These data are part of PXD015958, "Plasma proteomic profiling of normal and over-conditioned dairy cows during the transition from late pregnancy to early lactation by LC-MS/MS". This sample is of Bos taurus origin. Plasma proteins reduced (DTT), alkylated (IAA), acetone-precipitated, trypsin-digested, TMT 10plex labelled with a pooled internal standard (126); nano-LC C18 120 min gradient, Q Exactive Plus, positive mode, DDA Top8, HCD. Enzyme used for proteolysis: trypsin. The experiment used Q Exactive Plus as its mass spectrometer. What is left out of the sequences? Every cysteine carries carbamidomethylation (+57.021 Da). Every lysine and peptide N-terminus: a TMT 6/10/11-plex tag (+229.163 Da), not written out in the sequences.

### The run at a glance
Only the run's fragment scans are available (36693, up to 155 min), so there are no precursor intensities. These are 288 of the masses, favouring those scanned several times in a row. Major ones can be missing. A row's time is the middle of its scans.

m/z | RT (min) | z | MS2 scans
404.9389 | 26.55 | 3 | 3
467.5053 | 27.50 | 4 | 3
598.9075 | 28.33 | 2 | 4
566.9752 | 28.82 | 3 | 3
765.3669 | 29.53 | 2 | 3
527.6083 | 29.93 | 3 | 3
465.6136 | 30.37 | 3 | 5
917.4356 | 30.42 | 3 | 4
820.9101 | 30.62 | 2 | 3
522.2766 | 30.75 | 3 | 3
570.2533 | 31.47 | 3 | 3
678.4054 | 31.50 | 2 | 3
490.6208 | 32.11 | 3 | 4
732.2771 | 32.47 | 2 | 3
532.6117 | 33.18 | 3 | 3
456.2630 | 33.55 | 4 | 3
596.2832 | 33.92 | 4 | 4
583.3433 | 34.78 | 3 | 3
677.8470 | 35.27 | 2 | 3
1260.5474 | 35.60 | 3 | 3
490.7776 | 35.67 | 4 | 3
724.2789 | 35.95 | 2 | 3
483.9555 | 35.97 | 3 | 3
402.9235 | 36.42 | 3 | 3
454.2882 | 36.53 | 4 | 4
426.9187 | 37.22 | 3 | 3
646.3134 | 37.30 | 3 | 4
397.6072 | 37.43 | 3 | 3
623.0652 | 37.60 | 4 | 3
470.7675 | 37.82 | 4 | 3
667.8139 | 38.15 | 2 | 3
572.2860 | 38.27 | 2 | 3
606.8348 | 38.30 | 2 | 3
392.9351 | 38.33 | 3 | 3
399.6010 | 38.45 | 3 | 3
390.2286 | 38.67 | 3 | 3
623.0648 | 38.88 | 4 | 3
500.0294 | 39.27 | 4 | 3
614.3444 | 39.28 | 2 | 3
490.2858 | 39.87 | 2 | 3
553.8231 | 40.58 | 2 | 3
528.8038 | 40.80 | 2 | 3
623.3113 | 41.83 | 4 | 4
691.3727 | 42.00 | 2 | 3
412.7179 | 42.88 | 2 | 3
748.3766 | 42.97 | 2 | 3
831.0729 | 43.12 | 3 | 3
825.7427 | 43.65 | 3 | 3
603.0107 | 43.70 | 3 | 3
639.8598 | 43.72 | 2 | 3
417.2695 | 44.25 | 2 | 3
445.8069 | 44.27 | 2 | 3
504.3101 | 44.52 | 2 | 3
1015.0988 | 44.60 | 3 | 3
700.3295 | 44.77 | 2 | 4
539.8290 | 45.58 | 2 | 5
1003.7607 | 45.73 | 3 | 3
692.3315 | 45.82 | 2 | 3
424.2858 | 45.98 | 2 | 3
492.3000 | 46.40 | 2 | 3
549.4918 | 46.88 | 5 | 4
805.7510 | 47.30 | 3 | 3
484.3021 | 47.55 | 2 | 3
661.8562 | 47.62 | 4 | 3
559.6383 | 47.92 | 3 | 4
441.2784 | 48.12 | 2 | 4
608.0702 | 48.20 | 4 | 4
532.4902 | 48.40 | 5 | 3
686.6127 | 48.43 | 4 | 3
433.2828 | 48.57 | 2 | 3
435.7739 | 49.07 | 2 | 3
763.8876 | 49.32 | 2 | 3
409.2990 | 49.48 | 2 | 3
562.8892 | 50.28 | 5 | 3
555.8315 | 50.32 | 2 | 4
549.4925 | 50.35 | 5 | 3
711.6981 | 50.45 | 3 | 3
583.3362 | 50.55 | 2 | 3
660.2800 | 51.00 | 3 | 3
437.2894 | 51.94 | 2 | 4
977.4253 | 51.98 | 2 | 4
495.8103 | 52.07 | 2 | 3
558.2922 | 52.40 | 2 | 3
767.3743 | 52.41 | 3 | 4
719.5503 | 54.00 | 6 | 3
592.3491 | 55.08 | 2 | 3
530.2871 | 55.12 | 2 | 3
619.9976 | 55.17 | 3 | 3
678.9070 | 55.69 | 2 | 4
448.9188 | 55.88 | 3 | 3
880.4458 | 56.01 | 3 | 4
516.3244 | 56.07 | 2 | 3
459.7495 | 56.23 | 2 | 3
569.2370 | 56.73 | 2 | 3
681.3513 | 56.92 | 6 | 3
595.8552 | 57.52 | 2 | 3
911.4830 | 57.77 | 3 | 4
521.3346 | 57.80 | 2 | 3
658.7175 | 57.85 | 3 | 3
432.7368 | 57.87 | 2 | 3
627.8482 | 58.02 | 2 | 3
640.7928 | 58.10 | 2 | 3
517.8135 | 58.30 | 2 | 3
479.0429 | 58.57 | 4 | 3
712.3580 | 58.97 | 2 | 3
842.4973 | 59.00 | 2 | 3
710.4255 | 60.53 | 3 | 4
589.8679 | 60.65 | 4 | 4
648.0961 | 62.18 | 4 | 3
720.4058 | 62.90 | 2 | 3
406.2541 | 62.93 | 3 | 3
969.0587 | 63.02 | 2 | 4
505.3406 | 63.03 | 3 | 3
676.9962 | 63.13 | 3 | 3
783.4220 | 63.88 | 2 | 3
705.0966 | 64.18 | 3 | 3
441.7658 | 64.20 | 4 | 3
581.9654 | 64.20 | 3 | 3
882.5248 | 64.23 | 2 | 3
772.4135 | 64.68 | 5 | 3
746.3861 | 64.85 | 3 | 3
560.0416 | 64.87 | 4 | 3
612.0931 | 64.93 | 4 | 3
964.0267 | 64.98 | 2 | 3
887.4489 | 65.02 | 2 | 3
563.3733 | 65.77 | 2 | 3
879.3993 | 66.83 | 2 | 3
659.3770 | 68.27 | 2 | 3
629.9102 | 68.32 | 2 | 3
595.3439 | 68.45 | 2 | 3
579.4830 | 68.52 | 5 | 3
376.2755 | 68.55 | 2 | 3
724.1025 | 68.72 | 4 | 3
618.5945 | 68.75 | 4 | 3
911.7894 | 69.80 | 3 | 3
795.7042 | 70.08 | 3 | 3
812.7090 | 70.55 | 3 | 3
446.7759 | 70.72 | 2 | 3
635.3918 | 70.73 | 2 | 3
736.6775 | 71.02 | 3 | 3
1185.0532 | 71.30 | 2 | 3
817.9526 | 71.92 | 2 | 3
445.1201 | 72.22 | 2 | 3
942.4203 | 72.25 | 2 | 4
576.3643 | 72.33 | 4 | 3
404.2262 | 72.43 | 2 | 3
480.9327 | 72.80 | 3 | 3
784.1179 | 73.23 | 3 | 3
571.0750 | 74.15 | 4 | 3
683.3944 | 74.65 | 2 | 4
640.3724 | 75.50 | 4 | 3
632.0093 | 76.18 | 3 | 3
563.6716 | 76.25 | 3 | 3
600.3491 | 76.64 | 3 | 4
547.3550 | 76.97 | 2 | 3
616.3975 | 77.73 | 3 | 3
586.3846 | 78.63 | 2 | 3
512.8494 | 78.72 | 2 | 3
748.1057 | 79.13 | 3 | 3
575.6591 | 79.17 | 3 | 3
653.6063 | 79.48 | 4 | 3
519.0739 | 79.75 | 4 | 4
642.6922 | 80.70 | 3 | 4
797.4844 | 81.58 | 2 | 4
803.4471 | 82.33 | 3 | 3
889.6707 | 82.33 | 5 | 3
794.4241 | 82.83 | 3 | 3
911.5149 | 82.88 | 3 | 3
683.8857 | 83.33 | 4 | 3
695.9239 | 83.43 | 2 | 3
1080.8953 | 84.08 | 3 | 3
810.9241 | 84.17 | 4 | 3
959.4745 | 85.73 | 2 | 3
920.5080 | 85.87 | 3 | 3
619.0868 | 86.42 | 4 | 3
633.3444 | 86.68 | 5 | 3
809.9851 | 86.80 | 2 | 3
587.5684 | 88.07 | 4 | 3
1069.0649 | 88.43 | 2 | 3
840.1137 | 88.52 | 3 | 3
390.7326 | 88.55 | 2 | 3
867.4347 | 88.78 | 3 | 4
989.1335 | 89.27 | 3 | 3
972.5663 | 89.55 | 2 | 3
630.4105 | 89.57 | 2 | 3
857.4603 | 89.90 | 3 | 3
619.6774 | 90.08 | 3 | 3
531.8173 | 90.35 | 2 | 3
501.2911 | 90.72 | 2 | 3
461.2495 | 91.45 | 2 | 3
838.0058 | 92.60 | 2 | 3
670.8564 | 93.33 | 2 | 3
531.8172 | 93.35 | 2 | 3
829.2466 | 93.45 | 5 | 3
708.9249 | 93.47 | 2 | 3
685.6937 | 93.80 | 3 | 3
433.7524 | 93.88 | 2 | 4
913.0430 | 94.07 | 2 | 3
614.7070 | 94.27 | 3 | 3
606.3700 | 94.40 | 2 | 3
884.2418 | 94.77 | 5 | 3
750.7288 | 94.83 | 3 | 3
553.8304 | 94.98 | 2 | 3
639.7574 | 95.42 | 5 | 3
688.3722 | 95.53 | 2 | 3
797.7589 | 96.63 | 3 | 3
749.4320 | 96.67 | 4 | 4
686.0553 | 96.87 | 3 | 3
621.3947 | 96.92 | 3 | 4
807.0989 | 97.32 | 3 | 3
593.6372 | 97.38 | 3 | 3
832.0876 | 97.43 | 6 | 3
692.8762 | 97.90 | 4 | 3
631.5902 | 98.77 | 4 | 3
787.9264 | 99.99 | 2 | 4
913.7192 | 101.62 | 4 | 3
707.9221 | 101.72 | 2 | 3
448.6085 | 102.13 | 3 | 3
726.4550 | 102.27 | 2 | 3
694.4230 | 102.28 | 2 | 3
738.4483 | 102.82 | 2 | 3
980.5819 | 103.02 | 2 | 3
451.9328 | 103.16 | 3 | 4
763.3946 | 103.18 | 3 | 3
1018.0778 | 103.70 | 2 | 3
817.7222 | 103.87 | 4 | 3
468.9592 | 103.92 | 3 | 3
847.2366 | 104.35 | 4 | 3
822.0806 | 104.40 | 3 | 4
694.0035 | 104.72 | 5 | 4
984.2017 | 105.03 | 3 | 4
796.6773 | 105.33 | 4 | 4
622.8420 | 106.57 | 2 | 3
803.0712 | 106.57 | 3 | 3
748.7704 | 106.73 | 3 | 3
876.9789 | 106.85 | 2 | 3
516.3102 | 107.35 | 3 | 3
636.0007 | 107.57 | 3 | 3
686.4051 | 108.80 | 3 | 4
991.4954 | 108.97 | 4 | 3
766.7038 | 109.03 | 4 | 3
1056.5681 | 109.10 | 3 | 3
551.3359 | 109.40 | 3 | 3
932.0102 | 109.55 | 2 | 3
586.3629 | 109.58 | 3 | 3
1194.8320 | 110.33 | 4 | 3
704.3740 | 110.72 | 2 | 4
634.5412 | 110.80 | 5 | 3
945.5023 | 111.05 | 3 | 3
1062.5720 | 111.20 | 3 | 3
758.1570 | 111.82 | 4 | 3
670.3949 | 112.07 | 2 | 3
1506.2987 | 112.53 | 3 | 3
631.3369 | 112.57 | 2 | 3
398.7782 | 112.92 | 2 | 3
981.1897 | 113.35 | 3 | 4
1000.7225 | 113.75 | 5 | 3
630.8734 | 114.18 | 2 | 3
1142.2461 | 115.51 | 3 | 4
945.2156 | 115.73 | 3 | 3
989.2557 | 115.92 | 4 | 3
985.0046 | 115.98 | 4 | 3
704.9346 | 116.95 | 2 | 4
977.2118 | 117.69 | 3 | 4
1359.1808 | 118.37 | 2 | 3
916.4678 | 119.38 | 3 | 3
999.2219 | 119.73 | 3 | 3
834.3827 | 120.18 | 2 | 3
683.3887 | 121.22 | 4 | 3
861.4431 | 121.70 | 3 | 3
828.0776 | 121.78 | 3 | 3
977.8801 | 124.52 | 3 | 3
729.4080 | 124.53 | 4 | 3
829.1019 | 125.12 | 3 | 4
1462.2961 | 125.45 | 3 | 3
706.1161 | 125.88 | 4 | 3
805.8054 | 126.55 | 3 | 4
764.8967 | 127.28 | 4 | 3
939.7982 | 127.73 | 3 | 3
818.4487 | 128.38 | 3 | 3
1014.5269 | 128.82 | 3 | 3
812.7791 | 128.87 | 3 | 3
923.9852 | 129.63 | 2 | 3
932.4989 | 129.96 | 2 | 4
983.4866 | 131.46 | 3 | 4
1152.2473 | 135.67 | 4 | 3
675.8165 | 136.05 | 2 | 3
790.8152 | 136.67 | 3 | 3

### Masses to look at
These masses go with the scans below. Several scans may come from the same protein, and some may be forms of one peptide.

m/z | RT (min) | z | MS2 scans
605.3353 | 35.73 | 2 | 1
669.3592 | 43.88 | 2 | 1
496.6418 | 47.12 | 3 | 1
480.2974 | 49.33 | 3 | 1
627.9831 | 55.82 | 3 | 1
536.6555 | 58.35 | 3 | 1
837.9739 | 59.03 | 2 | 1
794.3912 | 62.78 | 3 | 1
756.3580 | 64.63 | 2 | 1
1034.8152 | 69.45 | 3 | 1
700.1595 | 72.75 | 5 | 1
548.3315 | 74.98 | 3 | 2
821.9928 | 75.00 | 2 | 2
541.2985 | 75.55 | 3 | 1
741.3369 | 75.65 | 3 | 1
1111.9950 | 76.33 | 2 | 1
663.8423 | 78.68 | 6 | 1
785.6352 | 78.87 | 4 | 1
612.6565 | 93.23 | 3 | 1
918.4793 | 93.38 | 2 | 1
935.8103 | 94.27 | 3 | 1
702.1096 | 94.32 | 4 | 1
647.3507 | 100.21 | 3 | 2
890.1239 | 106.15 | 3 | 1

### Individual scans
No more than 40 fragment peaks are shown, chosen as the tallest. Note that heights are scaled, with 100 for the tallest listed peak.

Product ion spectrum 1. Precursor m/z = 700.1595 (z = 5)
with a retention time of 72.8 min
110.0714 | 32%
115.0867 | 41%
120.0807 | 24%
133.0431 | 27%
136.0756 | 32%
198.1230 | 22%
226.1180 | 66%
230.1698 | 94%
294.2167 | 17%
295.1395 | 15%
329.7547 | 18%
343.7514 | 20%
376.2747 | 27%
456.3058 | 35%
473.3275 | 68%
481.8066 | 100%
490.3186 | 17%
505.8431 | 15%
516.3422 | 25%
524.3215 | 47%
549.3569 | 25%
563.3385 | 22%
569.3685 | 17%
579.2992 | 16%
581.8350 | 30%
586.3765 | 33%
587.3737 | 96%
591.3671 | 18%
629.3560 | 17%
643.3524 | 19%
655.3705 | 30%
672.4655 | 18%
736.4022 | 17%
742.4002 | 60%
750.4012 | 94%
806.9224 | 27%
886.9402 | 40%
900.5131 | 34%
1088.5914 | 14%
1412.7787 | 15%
Fragment ions: 120.0807 [immonium F] | 133.0431 [immonium C(cam)] | 136.0756 [immonium Y] | 198.1230 [internal-PQ-CO] | 226.1180 [internal-PQ] | 230.1698 [tag ion] | 294.2167 [b1++] | 376.2747 [y1+] | 456.3058 [y2-NH3+] | 473.3275 [y2+] | 481.8066 [b4++] | 524.3215 [y5++] | 563.3385 [b5++] | 581.8350 [y6++] | 643.3524 [b6++] | 655.3705 [y7++] | 742.4002 [y9++] | 750.4012 [b8++] | 806.9224 [y10++] | 886.9402 [y11++]
First choice: KLFDYCDVPQCESSFDCGKPK (very high)

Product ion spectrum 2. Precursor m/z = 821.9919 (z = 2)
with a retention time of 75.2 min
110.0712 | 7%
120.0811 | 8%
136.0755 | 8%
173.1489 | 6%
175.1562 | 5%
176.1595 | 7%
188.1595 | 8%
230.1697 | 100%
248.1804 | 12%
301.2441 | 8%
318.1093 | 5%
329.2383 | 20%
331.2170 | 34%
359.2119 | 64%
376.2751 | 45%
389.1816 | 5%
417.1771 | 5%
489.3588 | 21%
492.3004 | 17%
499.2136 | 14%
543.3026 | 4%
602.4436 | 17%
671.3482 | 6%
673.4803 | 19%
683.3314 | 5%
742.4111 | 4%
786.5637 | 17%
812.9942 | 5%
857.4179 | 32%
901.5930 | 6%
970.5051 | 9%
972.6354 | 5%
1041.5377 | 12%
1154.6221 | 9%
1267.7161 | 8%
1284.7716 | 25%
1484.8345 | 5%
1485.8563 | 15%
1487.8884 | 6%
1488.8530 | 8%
Fragment ions: 230.1697 [tag ion] | 331.2170 [a1+] | 359.2119 [b1+] | 376.2751 [y1+] | 489.3588 [y2+] | 499.2136 [internal-PSQAD] | 543.3026 [b3+] | 602.4436 [y3+] | 671.3482 [b4+] | 673.4803 [y4+] | 786.5637 [y5+] | 812.9942 [p-H2O++] | 857.4179 [b6+] | 901.5930 [y6+] | 970.5051 [b7+] | 972.6354 [y7+] | 1041.5377 [b8+] | 1154.6221 [b9+] | 1267.7161 [b10+] | 1284.7716 [y10+]
First choice: EPSQADIALLK (very high)

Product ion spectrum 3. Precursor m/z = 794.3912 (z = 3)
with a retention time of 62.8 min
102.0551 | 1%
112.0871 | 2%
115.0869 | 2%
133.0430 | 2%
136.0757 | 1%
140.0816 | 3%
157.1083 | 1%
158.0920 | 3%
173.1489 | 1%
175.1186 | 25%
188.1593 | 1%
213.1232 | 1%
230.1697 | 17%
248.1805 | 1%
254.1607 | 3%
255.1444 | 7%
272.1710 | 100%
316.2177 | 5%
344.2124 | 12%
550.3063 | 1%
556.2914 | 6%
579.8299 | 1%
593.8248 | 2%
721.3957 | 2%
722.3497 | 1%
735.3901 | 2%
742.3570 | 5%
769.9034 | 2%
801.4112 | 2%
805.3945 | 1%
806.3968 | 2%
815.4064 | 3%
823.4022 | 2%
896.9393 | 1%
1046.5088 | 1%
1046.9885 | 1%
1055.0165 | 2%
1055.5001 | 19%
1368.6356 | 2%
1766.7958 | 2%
Fragment ions: 112.0871 [immonium R-NH3] | 133.0430 [immonium C(cam)] | 136.0757 [immonium Y] | 157.1083 [y1-H2O+] | 158.0920 [y1-NH3+] | 175.1186 [y1+] | 230.1697 [tag ion] | 254.1607 [y2-H2O+] | 255.1444 [y2-NH3+] | 272.1710 [y2+] | 316.2177 [a1+] | 344.2124 [b1+] | 550.3063 [b6++] | 556.2914 [b3+] | 593.8248 [b7++] | 735.3901 [b9++] | 742.3570 [b5+] | 806.3968 [b10-H2O++] | 815.4064 [b10++] | 896.9393 [b11++] | 1046.9885 [b14-NH3++] | 1055.5001 [b14++]
First choice: NPDADKSPWCYTTDPR (very high)

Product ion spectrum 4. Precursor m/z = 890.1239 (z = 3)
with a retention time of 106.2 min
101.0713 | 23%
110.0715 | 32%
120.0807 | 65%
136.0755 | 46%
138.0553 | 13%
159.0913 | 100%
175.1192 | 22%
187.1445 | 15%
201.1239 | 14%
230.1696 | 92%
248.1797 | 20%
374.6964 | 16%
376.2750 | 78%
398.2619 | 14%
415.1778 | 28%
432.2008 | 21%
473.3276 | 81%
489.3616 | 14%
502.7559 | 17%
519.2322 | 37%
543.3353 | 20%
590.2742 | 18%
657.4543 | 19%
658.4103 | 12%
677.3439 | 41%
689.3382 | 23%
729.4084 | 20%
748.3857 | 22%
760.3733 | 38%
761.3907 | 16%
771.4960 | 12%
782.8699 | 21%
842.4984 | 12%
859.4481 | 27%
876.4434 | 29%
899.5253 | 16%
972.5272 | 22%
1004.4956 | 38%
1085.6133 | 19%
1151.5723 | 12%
Fragment ions: 101.0713 [immonium Q] | 120.0807 [immonium F] | 159.0913 [immonium W] | 175.1192 [y1+] | 230.1696 [tag ion] | 415.1778 [y3-NH3+] | 432.2008 [y3+] | 519.2322 [y4+] | 590.2742 [y5+] | 677.3439 [b4+] | 689.3382 [y6+] | 748.3857 [b5+] | 760.3733 [y7+] | 859.4481 [y8+] | 876.4434 [b6+] | 972.5272 [y9+] | 1004.4956 [b7+] | 1085.6133 [y10+] | 1151.5723 [b8+]
First choice: ANFDAQQFSGTWLLVAVASPCR via the M+1 peak (very high)

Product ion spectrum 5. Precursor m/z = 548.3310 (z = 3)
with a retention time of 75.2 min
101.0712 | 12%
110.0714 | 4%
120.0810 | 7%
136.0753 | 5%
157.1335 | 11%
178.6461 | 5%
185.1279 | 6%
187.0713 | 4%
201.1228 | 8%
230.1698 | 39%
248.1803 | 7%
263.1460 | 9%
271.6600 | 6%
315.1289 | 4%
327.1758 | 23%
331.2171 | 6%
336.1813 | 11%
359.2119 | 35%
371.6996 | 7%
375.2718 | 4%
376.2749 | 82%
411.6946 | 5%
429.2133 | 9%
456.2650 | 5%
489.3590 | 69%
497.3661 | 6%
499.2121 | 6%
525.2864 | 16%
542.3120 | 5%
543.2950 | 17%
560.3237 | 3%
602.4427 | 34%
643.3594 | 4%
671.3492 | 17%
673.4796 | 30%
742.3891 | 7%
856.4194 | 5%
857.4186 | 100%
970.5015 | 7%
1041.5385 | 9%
The same neutral mass as scan 2, at another charge and at about the same time. Recurring here: that scan's b4+, b6+, b7+, b8+, y1+, y2+, y3+ and y4+.
Fragment ions: 101.0712 [immonium Q] | 157.1335 [internal-IA-CO] | 185.1279 [internal-IA] | 187.0713 [internal-AD] | 230.1698 [tag ion] | 315.1289 [internal-QAD] | 331.2171 [a1+] | 359.2119 [b1+] | 376.2749 [y1+] | 456.2650 [b2+] | 489.3590 [y2+] | 499.2121 [internal-PSQAD] | 525.2864 [b3-H2O+] | 543.2950 [b3+] | 602.4427 [y3+] | 643.3594 [a4+] | 671.3492 [b4+] | 673.4796 [y4+] | 742.3891 [b5+] | 857.4186 [b6+] | 970.5015 [b7+] | 1041.5385 [b8+]
First choice: EPSQADIALLK (very high)

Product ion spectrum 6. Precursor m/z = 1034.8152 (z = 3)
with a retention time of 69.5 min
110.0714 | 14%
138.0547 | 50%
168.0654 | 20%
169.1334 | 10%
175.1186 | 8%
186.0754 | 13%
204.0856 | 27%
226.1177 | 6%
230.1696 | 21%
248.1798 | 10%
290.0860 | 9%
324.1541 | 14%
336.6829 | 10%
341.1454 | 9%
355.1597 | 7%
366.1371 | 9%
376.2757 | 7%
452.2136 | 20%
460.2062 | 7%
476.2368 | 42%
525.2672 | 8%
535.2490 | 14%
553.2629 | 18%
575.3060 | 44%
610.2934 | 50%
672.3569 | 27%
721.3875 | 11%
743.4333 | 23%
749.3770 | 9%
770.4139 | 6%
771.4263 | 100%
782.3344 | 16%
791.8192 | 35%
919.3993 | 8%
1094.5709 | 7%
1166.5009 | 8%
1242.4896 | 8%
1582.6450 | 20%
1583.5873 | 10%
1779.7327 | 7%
Fragment ions: 110.0714 [immonium H] | 175.1186 [y1+] | 226.1177 [internal-PQ] | 230.1696 [tag ion] | 324.1541 [internal-PPE] | 341.1454 [internal-PQD] | 355.1597 [internal-PEQ] | 452.2136 [internal-PPEQ] | 460.2062 [y8++] | 476.2368 [b2+] | 553.2629 [internal-PPEQT] | 575.3060 [b3+] | 610.2934 [y5+] | 672.3569 [b4+] | 743.4333 [a5+] | 771.4263 [b5+] | 782.3344 [y7+] | 791.8192 [y13++] | 919.3993 [y8+] | 1094.5709 [b8+] | 1242.4896 [y10+] | 1582.6450 [y13+]
First choice: MDVPVPPEQTPVPQDCYHGN(+0.98)GQSYR via the M+1 peak (high)

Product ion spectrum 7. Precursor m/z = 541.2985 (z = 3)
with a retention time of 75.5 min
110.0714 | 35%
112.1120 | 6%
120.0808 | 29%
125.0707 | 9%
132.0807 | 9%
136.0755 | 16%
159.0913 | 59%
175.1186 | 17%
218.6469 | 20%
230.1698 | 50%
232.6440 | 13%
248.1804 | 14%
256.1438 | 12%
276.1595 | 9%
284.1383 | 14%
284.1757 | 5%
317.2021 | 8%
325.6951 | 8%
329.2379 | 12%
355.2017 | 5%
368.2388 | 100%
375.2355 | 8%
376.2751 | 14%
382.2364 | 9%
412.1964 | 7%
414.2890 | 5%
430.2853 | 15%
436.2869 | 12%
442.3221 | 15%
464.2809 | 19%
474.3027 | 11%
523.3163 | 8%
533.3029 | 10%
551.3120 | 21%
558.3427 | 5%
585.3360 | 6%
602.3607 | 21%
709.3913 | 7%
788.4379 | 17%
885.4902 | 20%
Fragment ions: 110.0714 [immonium H] | 159.0913 [immonium W] | 175.1186 [y1+] | 230.1698 [tag ion] | 232.6440 [b2++] | 256.1438 [internal-WP-CO] | 276.1595 [b3++] | 284.1383 [internal-WP] | 375.2355 [y3+] | 412.1964 [internal-PWQ] | 436.2869 [a2+] | 464.2809 [b2+] | 474.3027 [y4+] | 523.3163 [a3+] | 533.3029 [b3-H2O+] | 551.3120 [b3+] | 585.3360 [y5-NH3+] | 602.3607 [y5+] | 788.4379 [y6+] | 885.4902 [y7+]
First choice: PHSWPWQVSLR (very high)

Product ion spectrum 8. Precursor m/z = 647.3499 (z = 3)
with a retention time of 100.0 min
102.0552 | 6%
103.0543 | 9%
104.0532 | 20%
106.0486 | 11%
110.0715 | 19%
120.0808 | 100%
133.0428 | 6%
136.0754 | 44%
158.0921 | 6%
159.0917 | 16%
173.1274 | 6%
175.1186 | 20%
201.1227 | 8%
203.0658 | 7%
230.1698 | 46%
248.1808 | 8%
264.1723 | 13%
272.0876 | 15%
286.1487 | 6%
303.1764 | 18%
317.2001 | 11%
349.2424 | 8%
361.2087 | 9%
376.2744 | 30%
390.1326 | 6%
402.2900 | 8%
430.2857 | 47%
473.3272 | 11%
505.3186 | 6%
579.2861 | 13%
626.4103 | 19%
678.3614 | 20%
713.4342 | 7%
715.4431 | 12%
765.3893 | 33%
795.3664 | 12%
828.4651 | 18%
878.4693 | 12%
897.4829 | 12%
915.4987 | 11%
Fragment ions: 102.0552 [immonium E] | 120.0808 [immonium F] | 158.0921 [y1-NH3+] | 173.1274 [internal-LS-CO] | 175.1186 [y1+] | 201.1227 [internal-LS] | 203.0658 [internal-SD] | 230.1698 [tag ion] | 286.1487 [y2-NH3+] | 303.1764 [y2+] | 317.2001 [b1+] | 402.2900 [a2+] | 430.2857 [b2+] | 579.2861 [y4+] | 626.4103 [b4+] | 678.3614 [y5+] | 713.4342 [b5+] | 765.3893 [y6+] | 828.4651 [b6+] | 878.4693 [y7+] | 897.4829 [b7-H2O+] | 915.4987 [b7+]
First choice: SLPVSDSFLSVFEQR (very high)

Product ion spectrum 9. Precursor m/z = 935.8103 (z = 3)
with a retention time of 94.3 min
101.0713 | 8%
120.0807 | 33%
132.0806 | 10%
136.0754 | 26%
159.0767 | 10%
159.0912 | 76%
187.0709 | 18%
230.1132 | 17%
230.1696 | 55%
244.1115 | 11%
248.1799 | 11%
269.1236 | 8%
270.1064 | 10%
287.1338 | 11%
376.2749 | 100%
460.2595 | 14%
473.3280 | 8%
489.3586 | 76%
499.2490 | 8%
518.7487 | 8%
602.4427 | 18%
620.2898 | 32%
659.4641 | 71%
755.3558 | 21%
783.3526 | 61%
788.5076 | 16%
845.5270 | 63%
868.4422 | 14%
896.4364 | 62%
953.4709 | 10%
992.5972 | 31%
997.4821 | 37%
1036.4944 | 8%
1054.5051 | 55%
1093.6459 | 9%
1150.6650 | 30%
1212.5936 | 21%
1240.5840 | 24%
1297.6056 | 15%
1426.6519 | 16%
Fragment ions: 101.0713 [immonium Q] | 120.0807 [immonium F] | 136.0754 [immonium Y] | 159.0767 [internal-TG] | 159.0912 [immonium W] | 187.0709 [internal-GE] | 230.1132 [internal-TQ] | 230.1696 [tag ion] | 269.1236 [internal-TQG-H2O] | 287.1338 [internal-TQG] | 376.2749 [y1+] | 460.2595 [b2+] | 489.3586 [y2+] | 602.4427 [y3+] | 620.2898 [b3+] | 659.4641 [y4+] | 755.3558 [a4+] | 783.3526 [b4+] | 788.5076 [y5+] | 845.5270 [y6+] | 868.4422 [a5+] | 896.4364 [b5+] | 992.5972 [y7+] | 997.4821 [b6+] | 1036.4944 [b7-H2O+] | 1054.5051 [b7+] | 1093.6459 [y8+] | 1150.6650 [y9+] | 1212.5936 [a8+] | 1240.5840 [b8+] | 1297.6056 [b9+] | 1426.6519 [b10+]
First choice: TECYITGWGETQGTFGEGLLK (very high)

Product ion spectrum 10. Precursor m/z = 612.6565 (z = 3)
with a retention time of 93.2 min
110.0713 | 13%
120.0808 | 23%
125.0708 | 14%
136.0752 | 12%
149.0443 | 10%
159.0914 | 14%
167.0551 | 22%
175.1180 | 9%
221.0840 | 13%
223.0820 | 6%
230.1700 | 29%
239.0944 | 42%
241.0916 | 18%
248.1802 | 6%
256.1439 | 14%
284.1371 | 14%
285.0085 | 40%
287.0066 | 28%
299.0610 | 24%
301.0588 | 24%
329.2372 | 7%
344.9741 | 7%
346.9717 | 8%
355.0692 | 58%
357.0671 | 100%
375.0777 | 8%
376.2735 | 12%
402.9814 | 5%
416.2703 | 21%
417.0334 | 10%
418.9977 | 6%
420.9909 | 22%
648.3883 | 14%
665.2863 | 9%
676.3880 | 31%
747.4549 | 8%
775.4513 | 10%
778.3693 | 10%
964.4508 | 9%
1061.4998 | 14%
Fragment ions: 136.0752 [immonium Y] | 159.0914 [immonium W] | 175.1180 [y1+] | 230.1700 [tag ion] | 329.2372 [b1+] | 416.2703 [b2+] | 648.3883 [a4+] | 665.2863 [y5+] | 676.3880 [b4+] | 747.4549 [a5+] | 775.4513 [b5+] | 778.3693 [y6+] | 964.4508 [y7+] | 1061.4998 [y8+]
First choice: VSPYVPWIEETMR (very high)

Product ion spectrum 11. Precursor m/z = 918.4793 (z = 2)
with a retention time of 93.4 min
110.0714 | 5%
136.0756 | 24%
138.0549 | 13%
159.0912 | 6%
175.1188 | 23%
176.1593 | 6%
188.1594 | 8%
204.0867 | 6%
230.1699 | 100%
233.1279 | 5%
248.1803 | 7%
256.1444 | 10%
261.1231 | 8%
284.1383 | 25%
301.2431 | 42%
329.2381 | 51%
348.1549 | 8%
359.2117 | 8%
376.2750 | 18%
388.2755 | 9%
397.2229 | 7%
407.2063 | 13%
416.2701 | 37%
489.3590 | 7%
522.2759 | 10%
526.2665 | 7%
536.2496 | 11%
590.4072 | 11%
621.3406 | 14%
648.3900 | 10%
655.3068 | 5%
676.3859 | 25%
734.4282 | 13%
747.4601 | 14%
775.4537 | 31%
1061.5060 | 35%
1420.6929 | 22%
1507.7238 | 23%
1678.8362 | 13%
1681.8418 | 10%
Same neutral mass as scan 10, in a different charge state and at about the same time. Recurring here: that scan's b1+, b2+, b4+, b5+, y1+ and y8+.
Fragment ions: 136.0756 [immonium Y] | 159.0912 [immonium W] | 175.1188 [y1+] | 230.1699 [tag ion] | 233.1279 [internal-PY-CO] | 256.1444 [internal-PW-CO] | 261.1231 [internal-PY] | 284.1383 [internal-PW] | 301.2431 [a1+] | 329.2381 [b1+] | 348.1549 [internal-SPY] | 388.2755 [a2+] | 397.2229 [internal-PWI] | 407.2063 [y3+] | 416.2701 [b2+] | 526.2665 [internal-PWIE] | 536.2496 [y4+] | 648.3900 [a4+] | 655.3068 [internal-PWIEE] | 676.3859 [b4+] | 747.4601 [a5+] | 775.4537 [b5+] | 1061.5060 [y8+] | 1420.6929 [y11+] | 1507.7238 [y12+]
First choice: VSPYVPWIEETMR (very high)

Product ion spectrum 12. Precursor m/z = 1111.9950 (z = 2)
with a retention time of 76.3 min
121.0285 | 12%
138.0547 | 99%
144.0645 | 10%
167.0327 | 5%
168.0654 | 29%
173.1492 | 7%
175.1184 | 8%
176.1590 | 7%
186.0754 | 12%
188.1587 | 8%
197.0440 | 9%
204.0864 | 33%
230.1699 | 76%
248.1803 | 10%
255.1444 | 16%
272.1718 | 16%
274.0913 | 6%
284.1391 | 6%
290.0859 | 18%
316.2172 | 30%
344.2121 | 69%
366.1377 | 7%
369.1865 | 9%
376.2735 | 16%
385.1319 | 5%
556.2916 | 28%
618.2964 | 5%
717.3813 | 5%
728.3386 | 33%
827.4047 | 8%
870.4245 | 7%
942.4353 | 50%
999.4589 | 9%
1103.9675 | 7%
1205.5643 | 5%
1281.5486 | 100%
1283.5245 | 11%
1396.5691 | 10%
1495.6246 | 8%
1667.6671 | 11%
Fragment ions: 175.1184 [y1+] | 230.1699 [tag ion] | 255.1444 [y2-NH3+] | 272.1718 [y2+] | 284.1391 [internal-PW] | 316.2172 [a1+] | 344.2121 [b1+] | 369.1865 [y3-NH3+] | 385.1319 [internal-PDGD] | 556.2916 [b3+] | 618.2964 [y5+] | 728.3386 [b5+] | 827.4047 [b6+] | 942.4353 [b7+] | 999.4589 [b8+] | 1281.5486 [y10+] | 1396.5691 [y11+] | 1495.6246 [y12+] | 1667.6671 [y14+]
First choice: NPDGDVN(+0.98)GPWCYTMNPR (very high)

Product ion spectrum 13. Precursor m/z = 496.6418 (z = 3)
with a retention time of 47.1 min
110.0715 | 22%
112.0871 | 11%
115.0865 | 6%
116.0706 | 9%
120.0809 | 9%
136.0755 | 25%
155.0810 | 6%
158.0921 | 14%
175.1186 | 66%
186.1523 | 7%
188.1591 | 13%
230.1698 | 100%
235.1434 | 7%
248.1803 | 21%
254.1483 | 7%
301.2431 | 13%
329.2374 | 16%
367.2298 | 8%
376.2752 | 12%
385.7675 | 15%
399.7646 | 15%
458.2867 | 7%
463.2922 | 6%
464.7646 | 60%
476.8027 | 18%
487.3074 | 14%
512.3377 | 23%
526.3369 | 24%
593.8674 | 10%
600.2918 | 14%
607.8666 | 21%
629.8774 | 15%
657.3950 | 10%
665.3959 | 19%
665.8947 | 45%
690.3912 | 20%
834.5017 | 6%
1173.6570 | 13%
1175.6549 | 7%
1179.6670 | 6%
Fragment ions: 112.0871 [immonium R-NH3] | 136.0755 [immonium Y] | 158.0921 [y1-NH3+] | 175.1186 [y1+] | 230.1698 [tag ion] | 254.1483 [internal-PGV] | 399.7646 [b3++] | 476.8027 [b5++] | 512.3377 [internal-KPG] | 526.3369 [b6++] | 607.8666 [b7++] | 657.3950 [b8++] | 690.3912 [y6+]
First choice: PNKPGVYVR (very high)

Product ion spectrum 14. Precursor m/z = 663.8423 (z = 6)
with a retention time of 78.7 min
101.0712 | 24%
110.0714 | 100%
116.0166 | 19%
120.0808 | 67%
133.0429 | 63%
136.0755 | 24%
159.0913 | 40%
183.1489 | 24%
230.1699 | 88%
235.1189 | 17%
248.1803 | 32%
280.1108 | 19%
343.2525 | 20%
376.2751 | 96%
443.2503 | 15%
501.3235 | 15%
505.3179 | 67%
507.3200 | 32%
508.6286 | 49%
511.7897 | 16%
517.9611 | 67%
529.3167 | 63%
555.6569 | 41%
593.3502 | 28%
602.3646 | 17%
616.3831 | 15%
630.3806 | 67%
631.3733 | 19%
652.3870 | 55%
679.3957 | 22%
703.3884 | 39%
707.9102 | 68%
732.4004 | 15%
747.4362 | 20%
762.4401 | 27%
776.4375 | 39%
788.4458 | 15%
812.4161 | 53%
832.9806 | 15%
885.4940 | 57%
Fragment ions: 101.0712 [immonium Q] | 110.0714 [immonium H] | 120.0808 [immonium F] | 133.0429 [immonium C(cam)] | 230.1699 [tag ion] | 376.2751 [y1+] | 505.3179 [y2+] | 507.3200 [b5++] | 517.9611 [b10+++] | 555.6569 [b11+++] | 593.3502 [b12+++] | 652.3870 [y3+] | 679.3957 [b8++] | 703.3884 [b16+++] | 707.9102 [b9++] | 732.4004 [b17+++] | 776.4375 [b10++] | 812.4161 [y4+] | 832.9806 [b11++]
First choice: VKPTELCAGHLIGGTDSCQGDSGGPLVCFEK via the M+1 peak (high)

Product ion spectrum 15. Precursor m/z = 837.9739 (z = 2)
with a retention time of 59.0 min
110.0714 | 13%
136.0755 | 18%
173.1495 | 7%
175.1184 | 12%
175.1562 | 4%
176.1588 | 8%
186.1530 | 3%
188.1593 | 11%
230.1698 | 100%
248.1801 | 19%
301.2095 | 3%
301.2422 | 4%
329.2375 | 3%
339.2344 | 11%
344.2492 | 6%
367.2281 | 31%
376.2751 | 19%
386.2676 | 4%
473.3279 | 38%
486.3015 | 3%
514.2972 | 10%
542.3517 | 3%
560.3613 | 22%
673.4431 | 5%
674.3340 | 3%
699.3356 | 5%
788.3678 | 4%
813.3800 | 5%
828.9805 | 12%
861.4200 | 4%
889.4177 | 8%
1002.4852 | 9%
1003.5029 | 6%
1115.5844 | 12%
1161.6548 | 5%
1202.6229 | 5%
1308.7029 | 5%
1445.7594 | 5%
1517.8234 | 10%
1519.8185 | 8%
Fragment ions: 110.0714 [immonium H] | 230.1698 [tag ion] | 339.2344 [a1+] | 367.2281 [b1+] | 376.2751 [y1+] | 473.3279 [y2+] | 486.3015 [a2+] | 514.2972 [b2+] | 542.3517 [y3-H2O+] | 560.3613 [y3+] | 673.4431 [y4+] | 674.3340 [b3+] | 788.3678 [b5+] | 861.4200 [a6+] | 889.4177 [b6+] | 1115.5844 [b8+] | 1161.6548 [y9+] | 1202.6229 [b9+] | 1308.7029 [y10+]
First choice: HFCGGTLISPK (very high)

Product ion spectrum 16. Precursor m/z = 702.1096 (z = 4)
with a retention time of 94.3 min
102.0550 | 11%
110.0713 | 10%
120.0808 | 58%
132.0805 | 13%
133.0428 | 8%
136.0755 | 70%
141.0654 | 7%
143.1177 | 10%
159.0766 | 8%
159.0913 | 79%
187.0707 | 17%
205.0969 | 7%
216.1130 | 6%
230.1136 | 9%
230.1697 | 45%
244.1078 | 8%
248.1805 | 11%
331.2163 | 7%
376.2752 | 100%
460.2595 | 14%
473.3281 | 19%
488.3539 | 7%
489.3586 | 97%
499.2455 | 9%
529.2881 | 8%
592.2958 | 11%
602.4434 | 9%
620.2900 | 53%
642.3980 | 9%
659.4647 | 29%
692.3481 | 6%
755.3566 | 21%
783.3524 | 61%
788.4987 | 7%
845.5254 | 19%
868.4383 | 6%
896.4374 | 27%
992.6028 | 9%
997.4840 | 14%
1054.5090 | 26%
Same neutral mass as scan 9, at another charge and at about the same time. Recurring here: scan 9's b7+, y1+, y2+, y3+, y4+, y5+, y6+ and y7+.
Fragment ions: 102.0550 [immonium E] | 120.0808 [immonium F] | 133.0428 [immonium C(cam)] | 136.0755 [immonium Y] | 141.0654 [internal-TG-H2O] | 159.0766 [internal-TG] | 159.0913 [immonium W] | 187.0707 [internal-GE] | 205.0969 [internal-FG] | 216.1130 [internal-GW-CO] | 230.1136 [internal-TQ] | 230.1697 [tag ion] | 244.1078 [internal-GW] | 331.2163 [b1+] | 376.2752 [y1+] | 460.2595 [b2+] | 489.3586 [y2+] | 592.2958 [a3+] | 602.4434 [y3+] | 620.2900 [b3+] | 659.4647 [y4+] | 755.3566 [a4+] | 783.3524 [b4+] | 788.4987 [y5+] | 845.5254 [y6+] | 868.4383 [a5+] | 896.4374 [b5+] | 992.6028 [y7+] | 997.4840 [b6+] | 1054.5090 [b7+]
First choice: TECYITGWGETQGTFGEGLLK (very high)

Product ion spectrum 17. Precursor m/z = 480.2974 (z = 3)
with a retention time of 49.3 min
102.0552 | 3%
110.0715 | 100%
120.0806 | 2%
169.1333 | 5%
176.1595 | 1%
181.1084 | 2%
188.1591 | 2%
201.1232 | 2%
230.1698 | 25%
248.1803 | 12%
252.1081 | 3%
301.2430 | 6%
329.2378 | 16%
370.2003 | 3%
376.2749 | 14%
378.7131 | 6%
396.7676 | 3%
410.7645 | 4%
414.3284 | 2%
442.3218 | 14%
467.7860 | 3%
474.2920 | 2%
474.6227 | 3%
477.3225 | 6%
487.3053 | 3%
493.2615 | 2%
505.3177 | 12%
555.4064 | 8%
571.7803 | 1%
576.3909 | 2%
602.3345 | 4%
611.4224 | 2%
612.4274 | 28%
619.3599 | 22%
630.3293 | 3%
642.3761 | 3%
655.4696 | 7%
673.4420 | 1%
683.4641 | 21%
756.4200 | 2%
Fragment ions: 102.0552 [immonium E] | 110.0715 [immonium H] | 230.1698 [tag ion] | 252.1081 [internal-HN] | 301.2430 [a1+] | 329.2378 [b1+] | 370.2003 [y4-NH3++] | 376.2749 [y1+] | 378.7131 [y4++] | 410.7645 [b6++] | 414.3284 [a2+] | 442.3218 [b2+] | 467.7860 [b7++] | 474.2920 [p-H2O+++] | 474.6227 [p-NH3+++] | 487.3053 [y2-H2O+] | 505.3177 [y2+] | 555.4064 [b3+] | 602.3345 [y3-NH3+] | 612.4274 [b4+] | 619.3599 [y3+] | 655.4696 [a5+] | 683.4641 [b5+] | 756.4200 [y4+]
First choice: VILGAHNEK (very high)

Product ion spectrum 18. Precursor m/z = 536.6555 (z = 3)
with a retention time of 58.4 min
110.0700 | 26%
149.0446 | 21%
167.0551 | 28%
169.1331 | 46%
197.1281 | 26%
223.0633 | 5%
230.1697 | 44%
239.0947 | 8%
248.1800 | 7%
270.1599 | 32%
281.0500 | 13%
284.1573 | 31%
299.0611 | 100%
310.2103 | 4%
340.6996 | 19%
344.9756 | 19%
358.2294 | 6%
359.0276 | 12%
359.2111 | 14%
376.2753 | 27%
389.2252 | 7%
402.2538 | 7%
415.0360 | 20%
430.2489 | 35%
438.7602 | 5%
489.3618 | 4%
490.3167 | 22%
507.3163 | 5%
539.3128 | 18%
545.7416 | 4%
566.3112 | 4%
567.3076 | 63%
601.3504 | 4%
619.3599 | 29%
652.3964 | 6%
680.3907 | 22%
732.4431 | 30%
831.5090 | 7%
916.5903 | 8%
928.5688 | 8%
Fragment ions: 110.0700 [immonium H] | 169.1331 [internal-PV-CO] | 197.1281 [internal-PV] | 230.1697 [tag ion] | 284.1573 [b3++] | 310.2103 [internal-LPV] | 340.6996 [b4++] | 359.2111 [b1+] | 376.2753 [y1+] | 389.2252 [b5++] | 402.2538 [a2+] | 430.2489 [b2+] | 438.7602 [b6++] | 490.3167 [y2+] | 539.3128 [a3+] | 567.3076 [b3+] | 601.3504 [y3-H2O+] | 619.3599 [y3+] | 652.3964 [a4+] | 680.3907 [b4+] | 732.4431 [y4+] | 831.5090 [y5+] | 928.5688 [y6+]
First choice: EAHLPVIENK (very high)

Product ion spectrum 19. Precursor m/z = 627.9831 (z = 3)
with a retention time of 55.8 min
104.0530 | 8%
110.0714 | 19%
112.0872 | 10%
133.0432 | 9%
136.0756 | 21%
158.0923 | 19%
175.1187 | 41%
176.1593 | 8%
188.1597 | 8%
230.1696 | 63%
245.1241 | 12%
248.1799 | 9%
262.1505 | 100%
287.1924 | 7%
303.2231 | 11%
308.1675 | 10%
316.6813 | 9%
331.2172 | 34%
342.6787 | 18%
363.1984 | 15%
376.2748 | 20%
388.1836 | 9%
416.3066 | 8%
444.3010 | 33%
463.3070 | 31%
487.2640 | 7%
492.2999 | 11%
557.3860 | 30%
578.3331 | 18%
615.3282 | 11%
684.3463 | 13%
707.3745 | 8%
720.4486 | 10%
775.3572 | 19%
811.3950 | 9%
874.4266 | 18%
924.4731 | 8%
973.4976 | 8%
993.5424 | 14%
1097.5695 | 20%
Fragment ions: 104.0530 [immonium M] | 133.0432 [immonium C(cam)] | 230.1696 [tag ion] | 331.2172 [a1+] | 376.2748 [y1+] | 463.3070 [y2+] | 578.3331 [y3+] | 615.3282 [b3+] | 707.3745 [y4+] | 775.3572 [b4+] | 874.4266 [b5+] | 973.4976 [b6+]
First choice: EQQCVVMAEN(+0.98)SK (high)

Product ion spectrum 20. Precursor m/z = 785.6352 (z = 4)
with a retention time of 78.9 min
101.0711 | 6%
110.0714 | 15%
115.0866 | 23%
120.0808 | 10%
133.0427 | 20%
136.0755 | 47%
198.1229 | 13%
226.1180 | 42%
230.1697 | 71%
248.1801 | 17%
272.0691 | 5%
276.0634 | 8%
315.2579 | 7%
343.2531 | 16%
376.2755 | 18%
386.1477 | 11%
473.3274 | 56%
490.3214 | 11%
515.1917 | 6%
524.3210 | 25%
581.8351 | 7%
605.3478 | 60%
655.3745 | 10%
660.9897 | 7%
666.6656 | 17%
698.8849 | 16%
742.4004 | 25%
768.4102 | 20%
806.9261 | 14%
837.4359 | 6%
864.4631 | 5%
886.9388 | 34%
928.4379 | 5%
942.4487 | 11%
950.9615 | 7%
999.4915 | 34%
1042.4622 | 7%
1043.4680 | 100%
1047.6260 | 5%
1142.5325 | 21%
Against scan 1, this peptide measures about 357.25 Da lighter. Recurring here: scan 1's y1+, y2+, y5++, y6++, y7++, y9++, y10++ and y11++.
Fragment ions: 101.0711 [immonium Q] | 120.0808 [immonium F] | 133.0427 [immonium C(cam)] | 136.0755 [immonium Y] | 198.1229 [internal-PQ-CO] | 226.1180 [internal-PQ] | 230.1697 [tag ion] | 276.0634 [internal-CD] | 315.2579 [a1+] | 343.2531 [b1+] | 376.2755 [y1+] | 386.1477 [internal-PQC] | 473.3274 [y2+] | 490.3214 [b2+] | 515.1917 [internal-PQCE] | 524.3210 [y5++] | 581.8351 [y6++] | 605.3478 [b3+] | 655.3745 [y7++] | 666.6656 [y13+++] | 698.8849 [y8++] | 742.4004 [y9++] | 768.4102 [b4+] | 806.9261 [y10++] | 886.9388 [y11++] | 928.4379 [b5+] | 942.4487 [y12-NH3++] | 950.9615 [y12++] | 999.4915 [y13++] | 1043.4680 [b6+] | 1047.6260 [y5+] | 1142.5325 [b7+]
First choice: LFDYCDVPQCESSFDCGKPK (very high)

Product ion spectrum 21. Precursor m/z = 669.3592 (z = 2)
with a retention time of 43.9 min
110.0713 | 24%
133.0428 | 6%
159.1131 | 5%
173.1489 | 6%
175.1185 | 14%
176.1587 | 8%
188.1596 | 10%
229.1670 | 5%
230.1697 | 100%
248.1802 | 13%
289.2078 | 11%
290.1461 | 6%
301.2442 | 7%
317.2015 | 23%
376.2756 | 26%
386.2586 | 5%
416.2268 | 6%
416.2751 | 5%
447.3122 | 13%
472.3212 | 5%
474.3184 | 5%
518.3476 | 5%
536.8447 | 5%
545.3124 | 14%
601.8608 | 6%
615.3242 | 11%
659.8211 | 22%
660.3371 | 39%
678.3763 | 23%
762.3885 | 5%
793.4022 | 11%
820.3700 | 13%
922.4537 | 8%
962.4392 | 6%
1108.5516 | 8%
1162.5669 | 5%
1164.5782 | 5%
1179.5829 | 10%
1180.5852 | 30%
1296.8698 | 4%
Fragment ions: 133.0428 [immonium C(cam)] | 230.1697 [tag ion] | 289.2078 [a1+] | 317.2015 [b1+] | 376.2756 [y1+] | 416.2751 [b2+] | 447.3122 [y2+] | 518.3476 [y3+] | 545.3124 [b3+] | 660.3371 [b4+] | 678.3763 [y4+] | 793.4022 [y5+] | 820.3700 [b5+] | 922.4537 [y6+] | 962.4392 [b7+]
First choice: SVEDCAAK (very high)

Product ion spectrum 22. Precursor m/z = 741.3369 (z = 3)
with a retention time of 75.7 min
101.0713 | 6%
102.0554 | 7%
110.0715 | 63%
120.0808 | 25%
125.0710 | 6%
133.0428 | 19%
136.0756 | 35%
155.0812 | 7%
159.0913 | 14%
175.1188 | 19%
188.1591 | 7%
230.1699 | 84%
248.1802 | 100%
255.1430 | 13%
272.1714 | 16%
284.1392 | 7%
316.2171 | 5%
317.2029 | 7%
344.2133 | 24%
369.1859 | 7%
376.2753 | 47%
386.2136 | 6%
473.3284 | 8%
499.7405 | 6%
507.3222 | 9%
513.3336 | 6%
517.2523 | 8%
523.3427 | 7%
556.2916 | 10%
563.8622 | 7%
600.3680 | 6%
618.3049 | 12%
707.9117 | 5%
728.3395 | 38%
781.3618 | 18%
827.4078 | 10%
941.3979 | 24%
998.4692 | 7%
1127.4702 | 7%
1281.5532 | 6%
Against scan 12, the neutral mass is about 0.99 Da lighter. Shared peaks include scan 12's b1+, b3+, b5+, b6+, y1+, y2+, y5+ and y10+. Moved by the same mass: that scan's b8+ to 998.4692.
Fragment ions: 133.0428 [immonium C(cam)] | 136.0756 [immonium Y] | 159.0913 [immonium W] | 175.1188 [y1+] | 230.1699 [tag ion] | 255.1430 [y2-NH3+] | 272.1714 [y2+] | 316.2171 [a1+] | 344.2133 [b1+] | 369.1859 [y3-NH3+] | 386.2136 [y3+] | 517.2523 [y4+] | 556.2916 [b3+] | 618.3049 [y5+] | 728.3395 [b5+] | 781.3618 [y6+] | 827.4078 [b6+] | 941.3979 [y7+] | 998.4692 [b8+] | 1127.4702 [y8+] | 1281.5532 [y10+]
First choice: NPDGDVNGPWCYTMNPR (very high)

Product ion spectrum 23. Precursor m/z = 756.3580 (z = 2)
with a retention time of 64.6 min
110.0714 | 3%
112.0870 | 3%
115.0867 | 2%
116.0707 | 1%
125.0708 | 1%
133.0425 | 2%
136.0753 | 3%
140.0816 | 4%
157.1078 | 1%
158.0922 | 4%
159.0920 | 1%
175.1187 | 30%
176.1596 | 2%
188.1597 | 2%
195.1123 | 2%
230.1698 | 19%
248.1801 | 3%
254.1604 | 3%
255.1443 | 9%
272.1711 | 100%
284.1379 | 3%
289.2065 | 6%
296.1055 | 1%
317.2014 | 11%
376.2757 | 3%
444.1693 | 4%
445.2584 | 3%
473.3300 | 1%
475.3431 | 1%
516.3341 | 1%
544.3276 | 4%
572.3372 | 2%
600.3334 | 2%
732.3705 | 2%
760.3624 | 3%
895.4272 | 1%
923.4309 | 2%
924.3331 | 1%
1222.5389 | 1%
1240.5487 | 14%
Fragment ions: 112.0870 [immonium R-NH3] | 133.0425 [immonium C(cam)] | 136.0753 [immonium Y] | 157.1078 [y1-H2O+] | 158.0922 [y1-NH3+] | 159.0920 [immonium W] | 175.1187 [y1+] | 230.1698 [tag ion] | 254.1604 [y2-H2O+] | 255.1443 [y2-NH3+] | 272.1711 [y2+] | 284.1379 [internal-PW] | 289.2065 [a1+] | 317.2014 [b1+] | 444.1693 [internal-PWC] | 572.3372 [a3+] | 600.3334 [b3+] | 732.3705 [a4+] | 760.3624 [b4+] | 895.4272 [a5+] | 923.4309 [b5+] | 1222.5389 [b8-H2O+] | 1240.5487 [b8+]
First choice: SPWCYTTDPR (very high)

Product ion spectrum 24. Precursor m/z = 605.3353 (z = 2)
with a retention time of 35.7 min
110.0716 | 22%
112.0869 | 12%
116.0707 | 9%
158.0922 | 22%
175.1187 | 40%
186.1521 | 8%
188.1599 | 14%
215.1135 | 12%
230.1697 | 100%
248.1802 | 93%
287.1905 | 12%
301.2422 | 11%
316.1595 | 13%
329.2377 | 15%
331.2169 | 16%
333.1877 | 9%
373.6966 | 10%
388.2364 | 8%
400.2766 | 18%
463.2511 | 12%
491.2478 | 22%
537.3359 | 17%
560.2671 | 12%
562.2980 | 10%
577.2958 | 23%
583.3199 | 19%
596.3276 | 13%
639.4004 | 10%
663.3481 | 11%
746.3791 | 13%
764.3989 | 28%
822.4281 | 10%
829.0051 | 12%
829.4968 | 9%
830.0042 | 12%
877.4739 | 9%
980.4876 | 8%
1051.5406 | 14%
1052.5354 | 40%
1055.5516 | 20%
Fragment ions: 112.0869 [immonium R-NH3] | 158.0922 [y1-NH3+] | 175.1187 [y1+] | 215.1135 [y2-NH3+] | 230.1697 [tag ion] | 287.1905 [b1+] | 316.1595 [y3-NH3+] | 333.1877 [y3+] | 388.2364 [b2+] | 562.2980 [b4+] | 596.3276 [p-H2O++] | 663.3481 [b5+] | 746.3791 [b6-H2O+] | 764.3989 [b6+] | 822.4281 [y8+] | 877.4739 [b7+]
First choice: GTSSTTITGR (very high)

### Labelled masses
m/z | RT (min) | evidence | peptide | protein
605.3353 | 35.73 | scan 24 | GTSSTTITGR | PLG
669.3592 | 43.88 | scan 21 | SVEDCAAK | PLG
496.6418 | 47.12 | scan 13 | PNKPGVYVR | PLG
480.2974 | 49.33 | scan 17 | VILGAHNEK | PLG
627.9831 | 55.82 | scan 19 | EQQCVVMAEN(+0.98)SK | PLG
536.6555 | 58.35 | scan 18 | EAHLPVIENK | PLG
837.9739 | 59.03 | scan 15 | HFCGGTLISPK | PLG
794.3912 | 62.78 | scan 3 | NPDADKSPWCYTTDPR | PLG
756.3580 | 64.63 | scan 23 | SPWCYTTDPR | PLG
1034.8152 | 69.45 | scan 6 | MDVPVPPEQTPVPQDCYHGN(+0.98)GQSYR via the M+1 peak | PLG
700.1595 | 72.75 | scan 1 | KLFDYCDVPQCESSFDCGKPK | a variant or close relative of PLG
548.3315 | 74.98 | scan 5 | EPSQADIALLK | PLG
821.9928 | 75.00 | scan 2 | EPSQADIALLK | PLG
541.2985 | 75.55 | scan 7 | PHSWPWQVSLR | PLG
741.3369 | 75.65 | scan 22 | NPDGDVNGPWCYTMNPR | PLG
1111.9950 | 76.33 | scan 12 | NPDGDVN(+0.98)GPWCYTMNPR | PLG
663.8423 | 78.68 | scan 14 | VKPTELCAGHLIGGTDSCQGDSGGPLVCFEK via the M+1 peak | PLG
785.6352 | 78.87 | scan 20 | LFDYCDVPQCESSFDCGKPK | a variant or close relative of PLG
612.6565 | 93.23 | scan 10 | VSPYVPWIEETMR | PLG
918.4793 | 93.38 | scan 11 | VSPYVPWIEETMR | PLG
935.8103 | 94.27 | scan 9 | TECYITGWGETQGTFGEGLLK | PLG
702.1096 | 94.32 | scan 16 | TECYITGWGETQGTFGEGLLK | PLG
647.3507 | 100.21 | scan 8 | SLPVSDSFLSVFEQR | C8G
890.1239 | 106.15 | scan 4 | ANFDAQQFSGTWLLVAVASPCR via the M+1 peak | C8G

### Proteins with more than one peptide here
- Scans 1, 2, 3, 5, 6, 7, 9, 10, 11, 12, 13, 14, 15, 16, 17, 18, 19, 20, 21, 22, 23 and 24: 18 peptides of Plasminogen (PLG, P06868) or of its close relatives.
- Scans 4 and 8: 2 peptides of Complement component C8 gamma chain (C8G, A0A3Q1MRQ2). These scans cover residues 190-211 and 304-318 of its 352 residues.